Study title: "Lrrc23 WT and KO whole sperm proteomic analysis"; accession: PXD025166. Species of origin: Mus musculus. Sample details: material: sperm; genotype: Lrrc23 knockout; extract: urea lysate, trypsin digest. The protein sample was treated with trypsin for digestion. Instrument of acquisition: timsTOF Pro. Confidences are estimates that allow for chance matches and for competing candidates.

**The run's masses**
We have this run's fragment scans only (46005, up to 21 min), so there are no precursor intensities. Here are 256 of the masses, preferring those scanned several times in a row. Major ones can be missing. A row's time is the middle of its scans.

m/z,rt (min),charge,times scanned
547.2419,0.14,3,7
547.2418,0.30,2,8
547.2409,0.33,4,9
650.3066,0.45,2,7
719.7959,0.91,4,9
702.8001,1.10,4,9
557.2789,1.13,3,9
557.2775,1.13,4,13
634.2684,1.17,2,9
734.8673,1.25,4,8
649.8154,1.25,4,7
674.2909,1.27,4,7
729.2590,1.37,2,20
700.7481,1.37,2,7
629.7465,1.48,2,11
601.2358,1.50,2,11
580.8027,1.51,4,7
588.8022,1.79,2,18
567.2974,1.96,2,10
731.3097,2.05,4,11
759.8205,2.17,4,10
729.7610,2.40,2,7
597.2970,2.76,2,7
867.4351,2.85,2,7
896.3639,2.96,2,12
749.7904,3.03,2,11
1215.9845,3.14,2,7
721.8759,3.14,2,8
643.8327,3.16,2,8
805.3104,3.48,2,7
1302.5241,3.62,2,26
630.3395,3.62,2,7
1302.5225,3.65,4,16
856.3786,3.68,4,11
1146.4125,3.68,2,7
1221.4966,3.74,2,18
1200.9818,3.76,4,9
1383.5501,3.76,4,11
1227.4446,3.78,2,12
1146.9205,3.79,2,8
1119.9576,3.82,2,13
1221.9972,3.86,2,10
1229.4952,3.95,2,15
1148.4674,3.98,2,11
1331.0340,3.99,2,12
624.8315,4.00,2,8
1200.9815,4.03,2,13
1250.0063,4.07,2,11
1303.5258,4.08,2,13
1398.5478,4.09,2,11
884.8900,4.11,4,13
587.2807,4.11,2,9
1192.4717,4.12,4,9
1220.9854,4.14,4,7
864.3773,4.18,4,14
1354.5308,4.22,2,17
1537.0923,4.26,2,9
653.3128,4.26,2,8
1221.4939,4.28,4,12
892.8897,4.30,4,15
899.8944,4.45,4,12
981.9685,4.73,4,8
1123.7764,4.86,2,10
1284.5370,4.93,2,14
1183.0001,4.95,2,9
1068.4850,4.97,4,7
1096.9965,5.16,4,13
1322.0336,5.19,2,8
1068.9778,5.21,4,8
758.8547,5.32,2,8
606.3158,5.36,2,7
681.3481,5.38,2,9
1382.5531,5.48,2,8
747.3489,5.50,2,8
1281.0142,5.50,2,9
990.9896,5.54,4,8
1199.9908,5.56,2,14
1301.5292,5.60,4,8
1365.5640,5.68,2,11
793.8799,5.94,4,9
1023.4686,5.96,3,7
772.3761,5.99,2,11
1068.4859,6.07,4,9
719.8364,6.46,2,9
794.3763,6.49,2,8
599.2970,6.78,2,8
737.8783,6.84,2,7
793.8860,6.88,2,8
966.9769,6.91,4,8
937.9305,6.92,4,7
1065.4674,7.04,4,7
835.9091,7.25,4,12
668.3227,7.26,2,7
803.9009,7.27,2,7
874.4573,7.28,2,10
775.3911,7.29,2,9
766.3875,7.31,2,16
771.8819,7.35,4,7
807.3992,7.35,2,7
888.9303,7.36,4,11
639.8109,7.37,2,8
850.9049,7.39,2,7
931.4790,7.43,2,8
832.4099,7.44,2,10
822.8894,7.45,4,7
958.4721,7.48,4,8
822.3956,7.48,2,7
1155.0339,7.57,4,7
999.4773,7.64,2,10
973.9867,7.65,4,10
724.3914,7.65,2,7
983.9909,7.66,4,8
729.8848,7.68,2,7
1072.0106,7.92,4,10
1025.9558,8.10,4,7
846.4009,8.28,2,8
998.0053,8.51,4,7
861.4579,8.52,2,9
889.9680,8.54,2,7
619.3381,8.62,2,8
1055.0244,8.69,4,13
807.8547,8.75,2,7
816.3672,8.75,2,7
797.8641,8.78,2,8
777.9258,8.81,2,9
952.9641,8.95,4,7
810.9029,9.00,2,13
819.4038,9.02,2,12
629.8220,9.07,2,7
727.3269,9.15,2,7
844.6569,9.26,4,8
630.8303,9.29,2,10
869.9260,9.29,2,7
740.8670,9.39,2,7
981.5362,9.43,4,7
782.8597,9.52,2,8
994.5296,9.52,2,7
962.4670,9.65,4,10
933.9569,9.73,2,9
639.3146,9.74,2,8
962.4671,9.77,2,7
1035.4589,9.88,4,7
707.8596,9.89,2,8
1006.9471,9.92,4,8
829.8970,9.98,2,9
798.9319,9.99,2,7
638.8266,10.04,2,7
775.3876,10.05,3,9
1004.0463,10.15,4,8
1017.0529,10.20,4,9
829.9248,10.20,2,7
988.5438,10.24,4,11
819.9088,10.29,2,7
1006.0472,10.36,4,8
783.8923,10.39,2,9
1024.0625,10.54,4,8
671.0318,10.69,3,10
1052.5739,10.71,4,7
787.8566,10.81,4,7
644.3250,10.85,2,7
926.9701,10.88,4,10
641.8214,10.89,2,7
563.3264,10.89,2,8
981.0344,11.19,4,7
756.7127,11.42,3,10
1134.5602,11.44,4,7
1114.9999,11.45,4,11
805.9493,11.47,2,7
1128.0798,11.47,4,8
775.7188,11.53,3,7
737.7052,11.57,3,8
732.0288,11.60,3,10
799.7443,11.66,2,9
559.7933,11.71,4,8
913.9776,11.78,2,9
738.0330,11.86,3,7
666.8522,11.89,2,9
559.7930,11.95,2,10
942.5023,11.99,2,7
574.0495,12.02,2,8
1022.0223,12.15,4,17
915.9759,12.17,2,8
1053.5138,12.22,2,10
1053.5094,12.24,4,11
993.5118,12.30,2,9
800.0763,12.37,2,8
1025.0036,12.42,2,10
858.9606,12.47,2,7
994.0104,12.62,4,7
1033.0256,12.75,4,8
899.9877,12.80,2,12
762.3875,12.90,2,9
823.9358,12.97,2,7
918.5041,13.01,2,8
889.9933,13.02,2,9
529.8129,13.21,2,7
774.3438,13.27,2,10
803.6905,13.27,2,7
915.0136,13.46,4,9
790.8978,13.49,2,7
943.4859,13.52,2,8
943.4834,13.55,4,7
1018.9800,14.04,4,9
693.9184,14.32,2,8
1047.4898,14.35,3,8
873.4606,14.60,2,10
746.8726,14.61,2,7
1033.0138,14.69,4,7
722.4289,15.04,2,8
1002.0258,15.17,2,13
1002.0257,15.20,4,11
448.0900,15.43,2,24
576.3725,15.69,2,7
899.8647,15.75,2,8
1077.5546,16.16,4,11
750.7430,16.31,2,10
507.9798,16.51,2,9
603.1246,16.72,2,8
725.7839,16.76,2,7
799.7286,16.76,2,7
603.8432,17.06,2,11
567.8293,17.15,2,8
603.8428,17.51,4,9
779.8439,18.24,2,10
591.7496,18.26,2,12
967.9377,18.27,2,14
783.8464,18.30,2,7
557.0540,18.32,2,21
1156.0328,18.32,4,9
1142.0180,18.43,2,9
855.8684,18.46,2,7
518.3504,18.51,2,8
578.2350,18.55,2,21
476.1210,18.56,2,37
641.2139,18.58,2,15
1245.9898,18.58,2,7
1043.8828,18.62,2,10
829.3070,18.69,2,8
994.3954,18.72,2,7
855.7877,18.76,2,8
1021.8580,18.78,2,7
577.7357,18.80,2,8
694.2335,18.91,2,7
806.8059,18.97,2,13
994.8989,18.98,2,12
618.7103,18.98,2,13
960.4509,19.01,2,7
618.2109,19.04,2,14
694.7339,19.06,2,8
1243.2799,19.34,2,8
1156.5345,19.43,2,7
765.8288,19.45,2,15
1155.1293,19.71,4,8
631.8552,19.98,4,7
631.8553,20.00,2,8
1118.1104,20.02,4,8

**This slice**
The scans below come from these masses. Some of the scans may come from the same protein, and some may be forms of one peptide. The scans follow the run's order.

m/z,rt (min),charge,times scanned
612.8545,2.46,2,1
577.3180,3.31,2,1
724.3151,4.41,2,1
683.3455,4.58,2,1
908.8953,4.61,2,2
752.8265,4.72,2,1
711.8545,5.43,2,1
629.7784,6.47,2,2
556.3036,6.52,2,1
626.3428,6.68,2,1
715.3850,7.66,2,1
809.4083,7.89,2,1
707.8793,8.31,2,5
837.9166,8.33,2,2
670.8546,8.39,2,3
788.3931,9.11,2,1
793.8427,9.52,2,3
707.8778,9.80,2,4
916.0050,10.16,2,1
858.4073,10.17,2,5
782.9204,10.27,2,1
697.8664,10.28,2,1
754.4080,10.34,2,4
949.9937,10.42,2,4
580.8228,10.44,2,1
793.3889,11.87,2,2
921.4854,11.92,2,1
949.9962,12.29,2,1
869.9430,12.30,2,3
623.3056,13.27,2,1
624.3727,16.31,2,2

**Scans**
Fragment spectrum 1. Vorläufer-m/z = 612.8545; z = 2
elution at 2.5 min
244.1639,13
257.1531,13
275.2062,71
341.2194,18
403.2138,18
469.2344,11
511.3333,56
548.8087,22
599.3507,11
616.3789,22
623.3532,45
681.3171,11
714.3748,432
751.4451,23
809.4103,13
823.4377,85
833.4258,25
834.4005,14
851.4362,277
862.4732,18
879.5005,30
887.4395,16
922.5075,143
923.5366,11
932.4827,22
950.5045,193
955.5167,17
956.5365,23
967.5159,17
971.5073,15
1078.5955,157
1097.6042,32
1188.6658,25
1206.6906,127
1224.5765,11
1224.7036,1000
Putative peptide: LRSEIDHVKK
Match confidence: almost certain
Assigned peaks: 275.21 = y2, 469.23 = b4-NH3, 511.33 = y4, 599.35 = b5, 714.37 = b6, 823.44 = a7, 833.43 = b7-H2O, 834.40 = b7-NH3, 851.44 = b7, 922.51 = a8, 932.48 = b8-H2O, 950.50 = b8, 955.52 = y8, 1078.60 = b9, 1224.70 = prec

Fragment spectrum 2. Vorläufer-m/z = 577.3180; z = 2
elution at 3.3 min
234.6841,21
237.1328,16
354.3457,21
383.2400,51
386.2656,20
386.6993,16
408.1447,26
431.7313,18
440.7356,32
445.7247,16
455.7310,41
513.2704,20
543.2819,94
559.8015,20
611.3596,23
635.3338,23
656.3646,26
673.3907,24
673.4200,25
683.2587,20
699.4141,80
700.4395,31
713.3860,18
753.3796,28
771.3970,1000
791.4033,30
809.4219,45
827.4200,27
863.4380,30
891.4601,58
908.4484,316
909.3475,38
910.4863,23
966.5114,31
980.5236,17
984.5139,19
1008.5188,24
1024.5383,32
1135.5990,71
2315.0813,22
Putative peptide: [+57.0215]-LRSEIDHVK
Match confidence: more likely than not
Assigned peaks: 237.13 = internal HV, 383.24 = y3, 445.72 = b7-H2O^2+, 543.28 = b4, 611.36 = y5, 656.36 = b5, 753.38 = b6-H2O, 771.40 = b6, 809.42 = y7-H2O, 827.42 = y7, 908.45 = b7, 966.51 = y8-NH3

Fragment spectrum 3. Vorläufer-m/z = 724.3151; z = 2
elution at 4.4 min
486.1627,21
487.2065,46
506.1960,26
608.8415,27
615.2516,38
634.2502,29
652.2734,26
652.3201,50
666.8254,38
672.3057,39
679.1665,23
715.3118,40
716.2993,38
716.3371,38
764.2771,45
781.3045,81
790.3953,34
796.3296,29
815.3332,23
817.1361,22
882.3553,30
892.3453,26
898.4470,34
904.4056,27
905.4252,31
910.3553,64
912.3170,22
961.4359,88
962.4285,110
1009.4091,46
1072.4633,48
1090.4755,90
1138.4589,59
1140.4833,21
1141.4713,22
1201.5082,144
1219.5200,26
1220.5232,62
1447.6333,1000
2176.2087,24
Putative peptide: DIEEGDHNVEYK
Match confidence: almost certain
Assigned peaks: 487.21 = b4, 652.32 = y5, 715.31 = prec-H2O^2+, 882.36 = a8, 892.35 = b8-H2O, 904.41 = y7, 910.36 = b8, 961.44 = y8, 1009.41 = b9, 1072.46 = y9-H2O, 1090.48 = y9, 1138.46 = b10, 1201.51 = y10-H2O, 1219.52 = y10, 1447.63 = prec

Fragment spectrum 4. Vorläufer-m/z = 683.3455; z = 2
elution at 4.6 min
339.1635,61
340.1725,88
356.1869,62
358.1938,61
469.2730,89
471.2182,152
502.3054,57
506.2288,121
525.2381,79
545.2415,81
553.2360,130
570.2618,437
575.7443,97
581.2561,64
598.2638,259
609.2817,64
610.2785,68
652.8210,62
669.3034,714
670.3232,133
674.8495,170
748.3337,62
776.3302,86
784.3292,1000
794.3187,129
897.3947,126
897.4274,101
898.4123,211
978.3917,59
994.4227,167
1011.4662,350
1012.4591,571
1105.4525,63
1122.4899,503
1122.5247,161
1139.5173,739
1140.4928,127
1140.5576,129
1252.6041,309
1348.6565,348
Putative peptide: LIQNLDANHDGR
Match confidence: almost certain
Assigned peaks: 469.27 = b4, 471.22 = internal QNLD, 506.23 = y9^2+, 570.26 = y10^2+, 598.26 = y5, 669.30 = y6, 784.33 = y7, 897.43 = y8, 994.42 = y9-NH3, 1011.47 = y9, 1122.49 = y10-NH3, 1139.52 = y10, 1252.60 = y11

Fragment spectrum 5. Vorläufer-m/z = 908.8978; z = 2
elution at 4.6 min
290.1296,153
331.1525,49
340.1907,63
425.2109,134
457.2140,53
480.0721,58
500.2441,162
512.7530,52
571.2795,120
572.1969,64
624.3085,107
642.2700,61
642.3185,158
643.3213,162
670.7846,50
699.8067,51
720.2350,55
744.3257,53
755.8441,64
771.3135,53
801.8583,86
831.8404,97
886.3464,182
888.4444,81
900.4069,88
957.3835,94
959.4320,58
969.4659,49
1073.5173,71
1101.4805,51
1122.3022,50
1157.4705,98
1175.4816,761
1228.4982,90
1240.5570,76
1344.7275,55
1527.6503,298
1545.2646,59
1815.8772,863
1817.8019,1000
Putative peptide: GASAAAAAAPDNSNAASEPSS
Match confidence: highly likely
Assigned peaks: 290.13 = y3, 500.24 = b7, 571.28 = b8, 624.31 = b9-H2O, 642.32 = b9, 744.33 = y8-H2O, 1157.47 = y12-H2O, 1175.48 = y12, 1228.50 = y13-H2O, 1240.56 = b15, 1527.65 = b18

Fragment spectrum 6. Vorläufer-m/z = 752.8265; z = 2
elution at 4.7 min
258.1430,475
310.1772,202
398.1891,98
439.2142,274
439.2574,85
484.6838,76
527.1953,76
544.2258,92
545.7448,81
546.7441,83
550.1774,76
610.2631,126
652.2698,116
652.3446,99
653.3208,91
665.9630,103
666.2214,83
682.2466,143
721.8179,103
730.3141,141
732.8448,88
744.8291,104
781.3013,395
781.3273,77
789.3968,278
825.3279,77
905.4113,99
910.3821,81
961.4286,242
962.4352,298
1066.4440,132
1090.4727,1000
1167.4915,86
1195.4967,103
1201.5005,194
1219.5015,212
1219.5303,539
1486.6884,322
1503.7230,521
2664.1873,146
Putative peptide: [+57.0215]-DIEEGDHNVEYK
Match confidence: less likely
Also possible: D[+57.0215]IEEGDHNVEYK [less likely]
The fragments leave the site open.
Assigned peaks (best match): 258.14 = a2, 310.18 = y2, 439.21 = y3, 544.23 = b4, 545.74 = y9^2+, 610.26 = y10^2+, 789.40 = y6, 961.43 = y8, 1066.44 = b9, 1090.47 = y9, 1167.49 = a10, 1195.50 = b10, 1201.50 = y10-H2O, 1219.53 = y10

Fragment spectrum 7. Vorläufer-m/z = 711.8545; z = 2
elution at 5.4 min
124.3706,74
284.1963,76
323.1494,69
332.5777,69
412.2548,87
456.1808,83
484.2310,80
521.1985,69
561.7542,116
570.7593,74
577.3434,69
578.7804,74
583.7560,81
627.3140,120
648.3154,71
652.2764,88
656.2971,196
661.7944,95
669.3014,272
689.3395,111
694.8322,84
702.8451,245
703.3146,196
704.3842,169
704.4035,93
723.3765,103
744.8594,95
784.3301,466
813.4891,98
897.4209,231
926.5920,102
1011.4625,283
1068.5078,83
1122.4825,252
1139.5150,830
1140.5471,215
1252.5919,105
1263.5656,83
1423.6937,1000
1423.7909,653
Relative to scan 4, the neutral mass is about 57.02 Da heavier. The peaks in common include that scan's y6, y7, y8, y9, y10 and y11.
Putative peptide: [+57.0215]-LIQNLDANHDGR
Match confidence: more likely than not
Assigned peaks: 284.20 = b2, 412.25 = b3, 484.23 = y4, 561.75 = y10-NH3^2+, 652.28 = y6-NH3, 669.30 = y6, 702.85 = prec-H2O^2+, 784.33 = y7, 897.42 = y8, 1011.46 = y9, 1122.48 = y10-NH3, 1139.52 = y10, 1252.59 = y11

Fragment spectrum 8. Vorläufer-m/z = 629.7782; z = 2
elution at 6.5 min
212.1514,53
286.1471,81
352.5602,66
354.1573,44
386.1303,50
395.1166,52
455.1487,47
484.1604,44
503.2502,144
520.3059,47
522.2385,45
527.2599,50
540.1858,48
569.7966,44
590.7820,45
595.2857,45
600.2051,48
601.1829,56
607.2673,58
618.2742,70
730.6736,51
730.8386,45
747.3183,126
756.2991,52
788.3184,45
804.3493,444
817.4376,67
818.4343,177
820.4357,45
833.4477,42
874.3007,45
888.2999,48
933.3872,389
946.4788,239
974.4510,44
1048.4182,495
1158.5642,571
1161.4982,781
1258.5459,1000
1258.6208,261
Putative peptide: PLDEGEDEAQR
Match confidence: almost certain
Assigned peaks: 286.15 = y2-NH3, 503.25 = y4, 618.27 = y5, 747.32 = y6, 756.30 = b7, 804.35 = y7, 933.39 = y8, 1048.42 = y9, 1161.50 = y10, 1258.55 = prec

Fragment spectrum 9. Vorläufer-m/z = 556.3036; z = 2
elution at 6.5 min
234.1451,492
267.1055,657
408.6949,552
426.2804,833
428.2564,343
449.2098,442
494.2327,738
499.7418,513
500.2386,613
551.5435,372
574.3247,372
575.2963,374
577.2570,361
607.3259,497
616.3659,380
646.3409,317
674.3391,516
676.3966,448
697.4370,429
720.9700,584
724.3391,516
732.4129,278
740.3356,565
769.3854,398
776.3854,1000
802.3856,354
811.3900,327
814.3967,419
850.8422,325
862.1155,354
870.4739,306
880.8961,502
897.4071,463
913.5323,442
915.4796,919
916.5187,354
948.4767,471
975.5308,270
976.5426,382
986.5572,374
Putative peptide: no reliable match

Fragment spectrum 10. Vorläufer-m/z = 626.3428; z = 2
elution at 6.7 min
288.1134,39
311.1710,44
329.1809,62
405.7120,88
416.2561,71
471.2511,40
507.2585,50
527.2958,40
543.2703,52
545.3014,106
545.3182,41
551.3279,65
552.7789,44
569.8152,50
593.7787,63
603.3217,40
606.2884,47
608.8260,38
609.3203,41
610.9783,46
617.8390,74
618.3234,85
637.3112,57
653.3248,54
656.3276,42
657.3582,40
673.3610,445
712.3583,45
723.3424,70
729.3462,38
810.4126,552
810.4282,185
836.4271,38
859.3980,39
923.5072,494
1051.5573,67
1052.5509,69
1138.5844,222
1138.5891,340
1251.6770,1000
Putative peptide: ISQLHQEIQR
Match confidence: almost certain
Assigned peaks: 311.17 = b3-H2O, 329.18 = b3, 405.71 = y6^2+, 416.26 = y3, 527.30 = y4-H2O, 545.30 = y4, 656.33 = y5-NH3, 673.36 = y5, 810.43 = y6, 836.43 = b7, 923.51 = y7, 1051.56 = y8, 1138.59 = y9, 1251.68 = prec

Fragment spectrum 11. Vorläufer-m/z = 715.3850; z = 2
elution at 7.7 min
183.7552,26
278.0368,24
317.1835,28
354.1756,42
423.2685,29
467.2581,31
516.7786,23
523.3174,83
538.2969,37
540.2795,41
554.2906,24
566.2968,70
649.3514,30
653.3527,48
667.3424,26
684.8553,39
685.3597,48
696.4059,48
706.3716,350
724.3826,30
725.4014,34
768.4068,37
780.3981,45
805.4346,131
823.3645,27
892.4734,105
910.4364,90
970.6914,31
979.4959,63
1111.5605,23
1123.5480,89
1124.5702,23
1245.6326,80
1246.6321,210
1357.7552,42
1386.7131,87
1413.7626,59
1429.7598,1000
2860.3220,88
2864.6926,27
Putative peptide: not identified

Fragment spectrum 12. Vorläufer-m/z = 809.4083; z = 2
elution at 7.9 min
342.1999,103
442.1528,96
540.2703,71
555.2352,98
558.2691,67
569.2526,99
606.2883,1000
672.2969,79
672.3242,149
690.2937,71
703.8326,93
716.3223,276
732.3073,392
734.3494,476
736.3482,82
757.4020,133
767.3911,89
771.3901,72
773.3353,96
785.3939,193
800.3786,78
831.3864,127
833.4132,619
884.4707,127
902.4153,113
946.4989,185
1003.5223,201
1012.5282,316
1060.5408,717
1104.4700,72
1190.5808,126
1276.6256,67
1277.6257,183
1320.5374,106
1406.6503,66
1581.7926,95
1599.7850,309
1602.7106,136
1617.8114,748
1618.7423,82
Putative peptide: LVESEGGLVQPGSSMK
Match confidence: highly likely
Assigned peaks: 342.20 = b3, 540.27 = b5-H2O, 558.27 = b5, 606.29 = y6, 672.32 = b7, 734.35 = y7, 757.40 = a8, 767.39 = b8-H2O, 785.39 = b8, 833.41 = y8, 884.47 = b9, 946.50 = y9, 1003.52 = y10, 1012.53 = b10, 1060.54 = y11, 1276.63 = y13, 1617.81 = prec

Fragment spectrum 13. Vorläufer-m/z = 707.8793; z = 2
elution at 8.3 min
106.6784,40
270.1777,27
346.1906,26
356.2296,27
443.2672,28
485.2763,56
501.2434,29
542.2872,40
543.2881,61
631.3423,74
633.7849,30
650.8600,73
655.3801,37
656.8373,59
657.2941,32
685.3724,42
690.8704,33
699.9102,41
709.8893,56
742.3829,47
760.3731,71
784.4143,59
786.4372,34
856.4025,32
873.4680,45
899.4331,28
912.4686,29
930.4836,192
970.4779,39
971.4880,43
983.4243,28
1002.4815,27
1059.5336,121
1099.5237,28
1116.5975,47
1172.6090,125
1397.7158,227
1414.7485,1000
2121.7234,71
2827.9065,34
Putative peptide: unassigned

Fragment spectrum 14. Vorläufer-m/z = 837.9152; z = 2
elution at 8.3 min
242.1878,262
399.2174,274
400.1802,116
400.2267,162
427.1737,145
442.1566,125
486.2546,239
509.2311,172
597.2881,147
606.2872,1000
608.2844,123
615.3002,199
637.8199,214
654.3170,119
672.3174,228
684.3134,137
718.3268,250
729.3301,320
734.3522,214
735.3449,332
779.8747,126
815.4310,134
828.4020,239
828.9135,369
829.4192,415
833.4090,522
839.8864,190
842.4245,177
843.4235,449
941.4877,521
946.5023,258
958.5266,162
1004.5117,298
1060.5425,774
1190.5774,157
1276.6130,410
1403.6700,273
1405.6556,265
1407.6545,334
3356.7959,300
Relative to scan 12, this peptide measures about 57.01 Da heavier. Recurring here: scan 12's y6, y7, y8, y9, y11 and y13. Moved by the same mass: scan 12's b3 to 399.22, b7 to 729.33, b8 to 842.42, b9 to 941.49.
Putative peptide: [+57.0215]-LVESEGGLVQPGSSMK
Match confidence: more likely than not
Assigned peaks: 242.19 = a2, 399.22 = b3, 486.25 = b4, 509.23 = y5, 597.29 = b5-H2O, 606.29 = y6, 615.30 = b5, 654.32 = b6-H2O, 672.32 = b6, 729.33 = b7, 734.35 = y7, 828.91 = prec-H2O^2+, 829.42 = prec-NH3^2+, 833.41 = y8, 842.42 = b8, 941.49 = b9, 946.50 = y9, 1060.54 = y11, 1276.61 = y13, 1405.66 = y14

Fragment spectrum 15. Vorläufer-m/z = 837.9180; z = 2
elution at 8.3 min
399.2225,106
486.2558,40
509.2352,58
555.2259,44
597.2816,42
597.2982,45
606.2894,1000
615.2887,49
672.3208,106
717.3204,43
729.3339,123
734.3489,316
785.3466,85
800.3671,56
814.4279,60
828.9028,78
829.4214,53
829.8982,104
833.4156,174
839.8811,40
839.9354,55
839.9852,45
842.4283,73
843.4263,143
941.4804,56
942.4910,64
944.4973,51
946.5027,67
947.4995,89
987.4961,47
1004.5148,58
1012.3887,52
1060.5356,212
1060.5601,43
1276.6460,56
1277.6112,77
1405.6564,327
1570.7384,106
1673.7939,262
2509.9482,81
Compared with scan 12, the neutral mass is about 57.02 Da heavier. Recurring here: scan 12's y6, y7, y8, y9 and y11. Moved by the same mass: that scan's b3 to 399.22, b5 to 615.29, b7 to 729.33, b8 to 842.43, b9 to 941.48.
Putative peptide: [+57.0215]-LVESEGGLVQPGSSMK
Match confidence: more likely than not
Assigned peaks: 399.22 = b3, 486.26 = b4, 509.24 = y5, 597.28 = b5-H2O, 606.29 = y6, 615.29 = b5, 672.32 = b6, 717.32 = y7-NH3, 729.33 = b7, 734.35 = y7, 814.43 = a8, 828.90 = prec-H2O^2+, 829.42 = prec-NH3^2+, 833.42 = y8, 842.43 = b8, 941.48 = b9, 942.49 = b9 isotope, 946.50 = y9, 1060.54 = y11, 1405.66 = y14

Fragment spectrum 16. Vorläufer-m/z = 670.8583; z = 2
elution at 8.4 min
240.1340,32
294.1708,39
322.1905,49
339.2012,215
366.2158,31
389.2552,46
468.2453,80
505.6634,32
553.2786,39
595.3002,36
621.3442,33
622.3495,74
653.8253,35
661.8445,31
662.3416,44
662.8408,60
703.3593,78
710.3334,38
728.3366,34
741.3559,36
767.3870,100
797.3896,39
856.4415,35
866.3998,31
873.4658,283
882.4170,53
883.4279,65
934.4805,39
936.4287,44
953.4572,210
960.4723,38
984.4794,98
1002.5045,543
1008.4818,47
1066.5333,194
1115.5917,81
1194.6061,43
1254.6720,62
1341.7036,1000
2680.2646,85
Putative peptide: N[-17.0265]KLEGLEDALQK
Match confidence: highly likely
Assigned peaks: 339.20 = b3, 468.25 = b4, 622.35 = y11^2+, 661.84 = prec-H2O^2+, 662.34 = prec-NH3^2+, 662.84 = prec-NH3^2+ isotope, 703.36 = y6, 767.39 = b7, 856.44 = y8-NH3, 873.47 = y8, 882.42 = b8, 936.43 = b9-NH3, 953.46 = b9, 1002.50 = y9, 1066.53 = b10, 1115.59 = y10, 1194.61 = b11

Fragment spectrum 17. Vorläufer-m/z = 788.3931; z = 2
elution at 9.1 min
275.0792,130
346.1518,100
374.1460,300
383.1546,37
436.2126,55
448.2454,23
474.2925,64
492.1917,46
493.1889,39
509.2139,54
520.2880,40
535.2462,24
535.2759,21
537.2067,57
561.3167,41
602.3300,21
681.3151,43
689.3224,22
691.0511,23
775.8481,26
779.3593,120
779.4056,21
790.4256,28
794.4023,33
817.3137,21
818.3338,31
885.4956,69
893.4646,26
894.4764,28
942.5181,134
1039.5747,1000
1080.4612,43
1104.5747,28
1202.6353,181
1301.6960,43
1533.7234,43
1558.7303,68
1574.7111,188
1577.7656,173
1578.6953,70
Putative peptide: C[+57.0215]NVYPGPVQSDIVK
Match confidence: almost certain
Assigned peaks: 275.08 = b2, 346.15 = a3, 374.15 = b3, 474.29 = y4, 509.21 = a4, 520.29 = y10^2+, 537.21 = b4, 561.32 = y5, 885.50 = y8, 942.52 = y9, 1039.57 = y10, 1202.64 = y11, 1301.70 = y12

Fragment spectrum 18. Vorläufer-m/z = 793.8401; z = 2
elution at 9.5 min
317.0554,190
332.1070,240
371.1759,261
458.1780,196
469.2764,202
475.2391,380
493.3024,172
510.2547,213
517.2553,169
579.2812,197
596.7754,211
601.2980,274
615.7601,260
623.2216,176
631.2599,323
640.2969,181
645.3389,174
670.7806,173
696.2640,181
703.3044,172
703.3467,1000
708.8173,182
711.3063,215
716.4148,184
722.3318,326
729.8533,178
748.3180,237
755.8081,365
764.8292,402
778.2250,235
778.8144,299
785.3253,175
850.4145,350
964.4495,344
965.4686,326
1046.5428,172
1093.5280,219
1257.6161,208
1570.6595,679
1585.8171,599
Putative peptide: [+57.0215]-NC[+57.0215]YQNFLDYHR
Match confidence: more likely than not
Assigned peaks: 475.24 = y3, 623.22 = b4, 703.35 = y5, 785.33 = prec-NH3^2+, 850.41 = y6, 964.45 = y7

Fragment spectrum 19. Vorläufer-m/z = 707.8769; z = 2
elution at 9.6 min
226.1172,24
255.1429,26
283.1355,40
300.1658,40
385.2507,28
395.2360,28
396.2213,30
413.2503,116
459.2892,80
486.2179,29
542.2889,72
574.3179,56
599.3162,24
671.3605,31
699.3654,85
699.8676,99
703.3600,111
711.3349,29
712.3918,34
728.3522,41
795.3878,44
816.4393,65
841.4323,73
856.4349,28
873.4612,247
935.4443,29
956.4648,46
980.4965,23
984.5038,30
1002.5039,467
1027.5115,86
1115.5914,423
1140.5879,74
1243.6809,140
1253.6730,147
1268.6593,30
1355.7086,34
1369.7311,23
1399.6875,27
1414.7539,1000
Relative to scan 16, this peptide measures about 74.04 Da heavier. Recurring here: that scan's y6, y8, y9 and y10. Moved by the same mass: scan 16's b4 to 542.29, b7 to 841.43, b8 to 956.46, b9 to 1027.51, b10 to 1140.59.
Putative peptide: [+57.0215]-NKLEGLEDALQK
Match confidence: more likely than not
Assigned peaks: 283.14 = b2-NH3, 300.17 = b2, 385.25 = a3, 395.24 = b3-H2O, 396.22 = b3-NH3, 413.25 = b3, 459.29 = y4, 542.29 = b4, 574.32 = y5, 599.32 = b5, 699.37 = prec-NH3^2+, 699.87 = prec-NH3^2+ isotope, 703.36 = y6, 712.39 = b6, 816.44 = y7, 841.43 = b7, 856.43 = y8-NH3, 873.46 = y8, 956.46 = b8, 984.50 = y9-H2O, 1002.50 = y9, 1027.51 = b9, 1115.59 = y10, 1140.59 = b10, 1243.68 = y11, 1268.66 = b11, 1414.75 = prec

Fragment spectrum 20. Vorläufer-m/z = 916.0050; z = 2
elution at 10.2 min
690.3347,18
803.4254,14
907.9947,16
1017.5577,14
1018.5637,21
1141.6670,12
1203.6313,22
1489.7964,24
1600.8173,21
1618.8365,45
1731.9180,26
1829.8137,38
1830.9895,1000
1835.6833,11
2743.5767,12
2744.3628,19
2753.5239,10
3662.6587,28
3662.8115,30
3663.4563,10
Putative peptide: VLETK[+57.0215]WTLLQEQGTK
Match confidence: less likely
Assigned peaks: 690.33 = y6, 803.43 = y7, 1017.56 = y9, 1141.67 = b9, 1203.63 = y10, 1489.80 = y12, 1600.82 = y13-H2O, 1618.84 = y13, 1731.92 = y14, 1830.99 = prec

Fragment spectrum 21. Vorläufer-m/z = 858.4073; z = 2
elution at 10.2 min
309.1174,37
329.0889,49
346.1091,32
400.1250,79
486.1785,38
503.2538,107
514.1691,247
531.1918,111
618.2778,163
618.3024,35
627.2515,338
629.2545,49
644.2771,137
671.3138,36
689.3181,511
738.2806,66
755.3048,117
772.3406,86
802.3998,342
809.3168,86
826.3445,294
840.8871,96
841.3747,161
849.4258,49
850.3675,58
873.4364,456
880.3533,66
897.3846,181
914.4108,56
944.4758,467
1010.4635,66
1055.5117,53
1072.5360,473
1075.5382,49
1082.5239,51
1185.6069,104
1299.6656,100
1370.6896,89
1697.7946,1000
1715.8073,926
Putative peptide: no reliable match

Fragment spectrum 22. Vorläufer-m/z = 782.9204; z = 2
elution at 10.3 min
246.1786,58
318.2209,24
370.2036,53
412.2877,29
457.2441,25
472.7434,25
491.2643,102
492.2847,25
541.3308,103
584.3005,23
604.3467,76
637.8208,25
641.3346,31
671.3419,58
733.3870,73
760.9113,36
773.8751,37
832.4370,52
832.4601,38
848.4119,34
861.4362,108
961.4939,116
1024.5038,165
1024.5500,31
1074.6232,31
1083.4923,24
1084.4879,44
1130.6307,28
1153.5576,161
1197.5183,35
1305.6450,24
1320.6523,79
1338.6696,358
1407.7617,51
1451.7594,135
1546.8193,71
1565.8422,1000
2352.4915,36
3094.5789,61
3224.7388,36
Putative peptide: LLK[+57.0215]EYQELMNVK
Match confidence: more likely than not
Also possible: [+57.0215]-LLKEYQELMNVK [less likely]
The fragments leave the site open.
Assigned peaks (best match): 246.18 = y2, 412.29 = b3, 472.74 = b7-NH3^2+, 491.26 = y4, 541.33 = b4, 604.35 = y5, 733.39 = y6, 832.46 = b6, 861.44 = y7, 961.49 = b7, 1024.50 = y8, 1153.56 = y9, 1320.65 = y10-H2O, 1338.67 = y10, 1451.76 = y11

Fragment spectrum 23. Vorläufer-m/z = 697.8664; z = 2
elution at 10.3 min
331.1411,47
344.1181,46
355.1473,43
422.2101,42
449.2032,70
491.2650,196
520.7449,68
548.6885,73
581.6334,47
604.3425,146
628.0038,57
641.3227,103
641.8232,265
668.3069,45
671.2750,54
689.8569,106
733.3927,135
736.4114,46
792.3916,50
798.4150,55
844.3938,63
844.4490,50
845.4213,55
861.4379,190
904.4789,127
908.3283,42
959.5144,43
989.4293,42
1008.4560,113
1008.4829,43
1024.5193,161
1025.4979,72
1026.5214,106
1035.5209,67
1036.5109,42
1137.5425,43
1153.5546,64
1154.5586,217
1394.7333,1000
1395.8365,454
Putative peptide: LKEYQELMNVK
Match confidence: almost certain
Assigned peaks: 491.27 = y4, 604.34 = y5, 641.32 = y10^2+, 733.39 = y6, 904.48 = b7, 1024.52 = y8, 1035.52 = b8, 1153.55 = y9, 1394.73 = prec

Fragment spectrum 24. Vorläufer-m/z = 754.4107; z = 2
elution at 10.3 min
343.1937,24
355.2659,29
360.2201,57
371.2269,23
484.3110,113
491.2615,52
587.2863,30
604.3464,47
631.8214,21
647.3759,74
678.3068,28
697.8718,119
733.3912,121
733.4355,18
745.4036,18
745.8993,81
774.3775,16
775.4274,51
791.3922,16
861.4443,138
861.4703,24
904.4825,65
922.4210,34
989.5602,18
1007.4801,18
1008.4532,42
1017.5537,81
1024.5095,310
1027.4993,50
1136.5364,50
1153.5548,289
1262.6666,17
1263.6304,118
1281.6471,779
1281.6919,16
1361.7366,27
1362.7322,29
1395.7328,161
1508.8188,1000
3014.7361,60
Relative to scan 23, the neutral mass is about 113.09 Da heavier. Recurring here: that scan's y4, y5, y6, y8 and y9. Shifted by that mass, divided by the ion's charge: scan 23's b7 to 1017.55 (b8 here), y10^2+ to 697.87 (y11^2+ here).
Putative peptide: LLKEYQELMNVK
Match confidence: almost certain
Assigned peaks: 343.19 = y3-NH3, 355.27 = b3, 360.22 = y3, 371.23 = internal LKE, 484.31 = b4, 491.26 = y4, 604.35 = y5, 631.82 = b10^2+, 647.38 = b5, 697.87 = y11^2+, 733.39 = y6, 745.40 = prec-H2O^2+, 745.90 = prec-NH3^2+, 775.43 = b6, 861.44 = y7, 904.48 = b7, 989.56 = a8, 1007.48 = y8-NH3, 1017.55 = b8, 1024.51 = y8, 1136.54 = y9-NH3, 1153.55 = y9, 1262.67 = b10, 1263.63 = y10-H2O, 1281.65 = y10, 1361.74 = b11, 1362.73 = b11 isotope

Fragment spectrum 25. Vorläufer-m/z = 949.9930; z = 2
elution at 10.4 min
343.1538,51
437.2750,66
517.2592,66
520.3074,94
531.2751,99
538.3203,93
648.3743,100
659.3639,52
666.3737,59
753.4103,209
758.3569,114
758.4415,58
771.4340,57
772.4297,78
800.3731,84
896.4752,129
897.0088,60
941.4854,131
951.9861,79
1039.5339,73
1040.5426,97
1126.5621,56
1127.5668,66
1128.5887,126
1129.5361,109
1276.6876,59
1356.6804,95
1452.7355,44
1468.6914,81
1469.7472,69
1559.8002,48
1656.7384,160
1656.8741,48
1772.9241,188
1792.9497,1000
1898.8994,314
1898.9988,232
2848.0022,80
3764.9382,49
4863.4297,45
Putative peptide: none found

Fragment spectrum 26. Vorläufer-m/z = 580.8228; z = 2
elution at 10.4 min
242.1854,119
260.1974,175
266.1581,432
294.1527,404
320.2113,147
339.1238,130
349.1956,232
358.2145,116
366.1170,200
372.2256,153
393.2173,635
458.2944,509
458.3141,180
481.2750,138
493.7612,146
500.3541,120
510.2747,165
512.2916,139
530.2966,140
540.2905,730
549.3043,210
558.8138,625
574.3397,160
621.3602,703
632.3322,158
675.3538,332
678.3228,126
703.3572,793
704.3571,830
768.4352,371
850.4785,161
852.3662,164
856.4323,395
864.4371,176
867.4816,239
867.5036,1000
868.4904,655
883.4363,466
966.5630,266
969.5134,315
Putative peptide: [+57.0215]-HVVFYPTLK
Match confidence: more likely than not
Also possible: H[+57.0215]VVFYPTLK [less likely]
The fragments leave the site open.
Assigned peaks (best match): 242.19 = y2-H2O, 260.20 = y2, 266.16 = a2, 294.15 = b2, 393.22 = b3, 458.29 = y4, 540.29 = b4, 621.36 = y5, 703.36 = b5, 768.44 = y6, 850.48 = y7-NH3, 867.50 = y7, 883.44 = b7-H2O, 966.56 = y8

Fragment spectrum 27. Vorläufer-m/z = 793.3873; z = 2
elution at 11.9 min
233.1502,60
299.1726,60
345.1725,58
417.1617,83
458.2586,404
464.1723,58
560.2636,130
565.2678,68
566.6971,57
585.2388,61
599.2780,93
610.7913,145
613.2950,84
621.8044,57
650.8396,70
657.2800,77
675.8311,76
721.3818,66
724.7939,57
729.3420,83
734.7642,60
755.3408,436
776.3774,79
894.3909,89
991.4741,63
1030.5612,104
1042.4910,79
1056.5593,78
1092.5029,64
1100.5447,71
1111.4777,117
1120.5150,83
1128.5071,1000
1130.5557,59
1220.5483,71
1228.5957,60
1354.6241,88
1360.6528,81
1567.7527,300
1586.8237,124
Putative peptide: SFSNYRPFEPQTL
Match confidence: more likely than not
Assigned peaks: 233.15 = y2, 458.26 = y4, 599.28 = internal PFEPQ, 613.30 = b10^2+, 755.34 = b6, 1111.48 = b9-NH3, 1128.51 = b9

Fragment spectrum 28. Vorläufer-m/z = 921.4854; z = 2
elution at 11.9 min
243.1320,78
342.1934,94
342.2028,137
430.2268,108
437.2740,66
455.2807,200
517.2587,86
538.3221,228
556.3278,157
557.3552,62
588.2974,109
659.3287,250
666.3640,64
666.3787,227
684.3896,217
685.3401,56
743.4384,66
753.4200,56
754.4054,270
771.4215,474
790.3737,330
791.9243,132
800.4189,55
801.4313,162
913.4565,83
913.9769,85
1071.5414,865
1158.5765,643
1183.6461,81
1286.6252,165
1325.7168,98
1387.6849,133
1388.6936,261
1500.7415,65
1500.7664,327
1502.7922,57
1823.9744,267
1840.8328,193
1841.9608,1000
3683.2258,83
Putative peptide: EIVLTQSPALMAASPGEK
Match confidence: almost certain
Assigned peaks: 243.13 = b2, 342.20 = b3, 430.23 = y4, 437.27 = b4-H2O, 455.28 = b4, 517.26 = y5, 538.32 = b5-H2O, 556.33 = b5, 588.30 = y6, 659.33 = y7, 666.38 = b6-H2O, 684.39 = b6, 685.34 = y14-H2O^2+, 753.42 = b7-H2O, 754.41 = b7-NH3, 771.42 = b7, 790.37 = y8, 800.42 = y16^2+, 1071.54 = y11, 1158.58 = y12, 1183.65 = b11, 1286.63 = y13, 1325.72 = b13, 1387.68 = y14, 1500.77 = y15, 1841.96 = prec

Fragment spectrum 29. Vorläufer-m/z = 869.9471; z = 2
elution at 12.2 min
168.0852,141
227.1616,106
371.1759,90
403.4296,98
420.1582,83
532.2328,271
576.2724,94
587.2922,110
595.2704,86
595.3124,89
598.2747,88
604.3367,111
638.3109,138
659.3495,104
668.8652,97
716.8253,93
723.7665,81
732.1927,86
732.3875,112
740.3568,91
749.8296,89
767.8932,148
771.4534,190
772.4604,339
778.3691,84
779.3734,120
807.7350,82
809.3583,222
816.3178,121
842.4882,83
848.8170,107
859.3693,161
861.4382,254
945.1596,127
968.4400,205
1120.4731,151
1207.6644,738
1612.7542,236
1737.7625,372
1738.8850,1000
Putative peptide: STSQQPGPNAPLSWIR
Match confidence: more likely than not
Assigned peaks: 532.23 = b5, 604.34 = y11^2+, 659.35 = y12-H2O^2+, 732.39 = y13^2+, 771.45 = y6, 842.49 = y7, 861.44 = prec-NH3^2+, 968.44 = b10, 1207.66 = y11, 1738.89 = prec

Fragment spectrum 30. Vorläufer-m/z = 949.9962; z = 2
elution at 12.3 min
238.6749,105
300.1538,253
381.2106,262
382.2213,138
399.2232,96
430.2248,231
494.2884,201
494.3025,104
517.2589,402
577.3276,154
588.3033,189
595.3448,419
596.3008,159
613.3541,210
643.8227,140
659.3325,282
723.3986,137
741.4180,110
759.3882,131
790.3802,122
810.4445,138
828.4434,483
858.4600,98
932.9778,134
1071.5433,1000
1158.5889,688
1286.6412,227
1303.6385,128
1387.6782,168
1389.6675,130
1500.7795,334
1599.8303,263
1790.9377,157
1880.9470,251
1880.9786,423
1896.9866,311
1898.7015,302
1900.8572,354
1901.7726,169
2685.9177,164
Putative peptide: [+57.0215]-EIVLTQSPALMAASPGEK
Match confidence: about even
Also possible: E[+57.0215]IVLTQSPALMAASPGEK [less likely]
The fragments leave the site open.
Assigned peaks (best match): 300.15 = b2, 381.21 = b3-H2O, 399.22 = b3, 430.22 = y4, 494.30 = b4-H2O, 517.26 = y5, 588.30 = y6, 595.34 = b5-H2O, 613.35 = b5, 643.82 = y13^2+, 659.33 = y7, 723.40 = b6-H2O, 741.42 = b6, 790.38 = y8, 810.44 = b7-H2O, 828.44 = b7, 1071.54 = y11, 1158.59 = y12, 1286.64 = y13, 1387.68 = y14, 1500.78 = y15, 1599.83 = y16

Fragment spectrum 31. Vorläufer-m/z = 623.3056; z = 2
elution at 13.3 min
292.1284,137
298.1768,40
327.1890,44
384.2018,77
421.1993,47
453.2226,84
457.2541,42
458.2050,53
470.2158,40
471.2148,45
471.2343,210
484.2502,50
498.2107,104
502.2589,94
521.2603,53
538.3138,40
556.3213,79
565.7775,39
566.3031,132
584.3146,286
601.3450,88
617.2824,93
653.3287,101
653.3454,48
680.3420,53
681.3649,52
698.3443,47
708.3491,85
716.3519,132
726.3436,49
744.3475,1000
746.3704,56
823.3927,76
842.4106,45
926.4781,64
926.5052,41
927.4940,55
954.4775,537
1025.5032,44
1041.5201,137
Putative peptide: VFHSLC[+57.0215]PISW
Match confidence: almost certain
Assigned peaks: 292.13 = y2, 298.18 = internal PIS, 384.20 = b3, 421.20 = b7^2+, 453.22 = b4-H2O, 458.21 = internal SLC[+57.0215]P, 471.23 = b4, 484.25 = y4-H2O, 498.21 = internal HSLC[+57.0215], 502.26 = y4, 521.26 = b9^2+, 556.32 = a5, 566.30 = b5-H2O, 584.31 = b5, 716.35 = a6, 726.34 = b6-H2O, 744.35 = b6, 823.39 = b7-H2O, 954.48 = b8, 1041.52 = b9

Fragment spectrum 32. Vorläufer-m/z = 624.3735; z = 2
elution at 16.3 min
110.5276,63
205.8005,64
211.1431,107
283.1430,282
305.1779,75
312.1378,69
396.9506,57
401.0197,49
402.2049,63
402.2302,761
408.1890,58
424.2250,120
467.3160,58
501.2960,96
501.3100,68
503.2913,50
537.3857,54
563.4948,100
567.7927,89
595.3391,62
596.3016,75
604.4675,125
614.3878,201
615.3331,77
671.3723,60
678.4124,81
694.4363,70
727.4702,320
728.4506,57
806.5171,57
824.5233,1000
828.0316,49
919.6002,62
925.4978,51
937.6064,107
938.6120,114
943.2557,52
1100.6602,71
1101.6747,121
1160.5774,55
Putative peptide: FYLPILVPSAK
Match confidence: almost certain
Assigned peaks: 211.14 = internal LP, 283.14 = a2, 305.18 = y3, 402.23 = y4, 424.23 = b3, 501.31 = y5, 614.39 = y6, 727.47 = y7, 806.52 = y8-H2O, 824.52 = y8, 919.60 = y9-H2O, 937.61 = y9, 938.61 = y9 isotope, 1100.66 = y10

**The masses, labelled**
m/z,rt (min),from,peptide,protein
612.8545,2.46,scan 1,LRSEIDHVKK,"KRT6A of Homo sapiens (or a close relative), a contaminant"
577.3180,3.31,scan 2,[+57.0215]-LRSEIDHVK (uncertain),"KRT6A of Homo sapiens (or a close relative), a contaminant, if the peptide is right"
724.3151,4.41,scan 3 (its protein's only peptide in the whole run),DIEEGDHNVEYK,Fhl4 (rests on one peptide)
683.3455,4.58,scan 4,LIQNLDANHDGR,S100a16
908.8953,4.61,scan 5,GASAAAAAAPDNSNAASEPSS,Sephs2
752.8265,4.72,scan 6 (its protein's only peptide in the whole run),[+57.0215]-DIEEGDHNVEYK (only a guess),"Fhl4, if the peptide is right (rests on one peptide)"
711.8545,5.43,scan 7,[+57.0215]-LIQNLDANHDGR (uncertain),"S100a16, if the peptide is right"
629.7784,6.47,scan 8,PLDEGEDEAQR,Dync1h1
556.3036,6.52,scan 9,no label,-
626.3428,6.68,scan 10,ISQLHQEIQR,-
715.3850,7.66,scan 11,no label,-
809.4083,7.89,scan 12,LVESEGGLVQPGSSMK,Ighv5-16
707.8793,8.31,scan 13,no label,-
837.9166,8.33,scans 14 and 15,[+57.0215]-LVESEGGLVQPGSSMK (uncertain),"Ighv5-16, if the peptide is right"
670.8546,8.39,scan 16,N[-17.0265]KLEGLEDALQK,"KRT6A of Homo sapiens (or a close relative), a contaminant"
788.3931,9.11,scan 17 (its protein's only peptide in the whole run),C[+57.0215]NVYPGPVQSDIVK,Dhrs7 (rests on one peptide)
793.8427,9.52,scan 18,[+57.0215]-NC[+57.0215]YQNFLDYHR (uncertain),"Cox6b2, if the peptide is right"
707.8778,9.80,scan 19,[+57.0215]-NKLEGLEDALQK (uncertain),"KRT6A of Homo sapiens (or a close relative), a contaminant, if the peptide is right"
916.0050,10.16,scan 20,VLETK[+57.0215]WTLLQEQGTK (only a guess),"KRT6A of Homo sapiens (or a close relative), a contaminant, if the peptide is right"
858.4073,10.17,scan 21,no label,-
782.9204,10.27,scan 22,LLK[+57.0215]EYQELMNVK (uncertain),"KRT6A of Homo sapiens (or a close relative), a contaminant, if the peptide is right"
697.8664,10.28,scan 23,LKEYQELMNVK,"KRT6A of Homo sapiens (or a close relative), a contaminant"
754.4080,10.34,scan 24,LLKEYQELMNVK,"KRT6A of Homo sapiens (or a close relative), a contaminant"
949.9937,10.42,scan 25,no label,-
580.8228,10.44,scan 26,[+57.0215]-HVVFYPTLK (uncertain),"Chid1, if the peptide is right"
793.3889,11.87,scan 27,SFSNYRPFEPQTL (uncertain),"Sephs2, if the peptide is right"
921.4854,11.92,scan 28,EIVLTQSPALMAASPGEK,Igkv4-53
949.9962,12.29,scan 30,[+57.0215]-EIVLTQSPALMAASPGEK (only a guess),"Igkv4-53, if the peptide is right"
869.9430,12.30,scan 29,STSQQPGPNAPLSWIR (uncertain),"Chid1, if the peptide is right"
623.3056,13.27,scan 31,VFHSLC[+57.0215]PISW,Cox6b2
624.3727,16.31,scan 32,FYLPILVPSAK,Glt8d1

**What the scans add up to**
- Scans 1, 16, 23 and 24: 4 peptides of Keratin, type II cytoskeletal 6A (KRT6A, P02538, Homo sapiens), a common contaminant. These scans cover residues 391-400, 425-436 and 444-455 of its 564 residues. 3 of the peptides could also come from a close relative. Scans 2, 19, 20 and 22 may belong here too.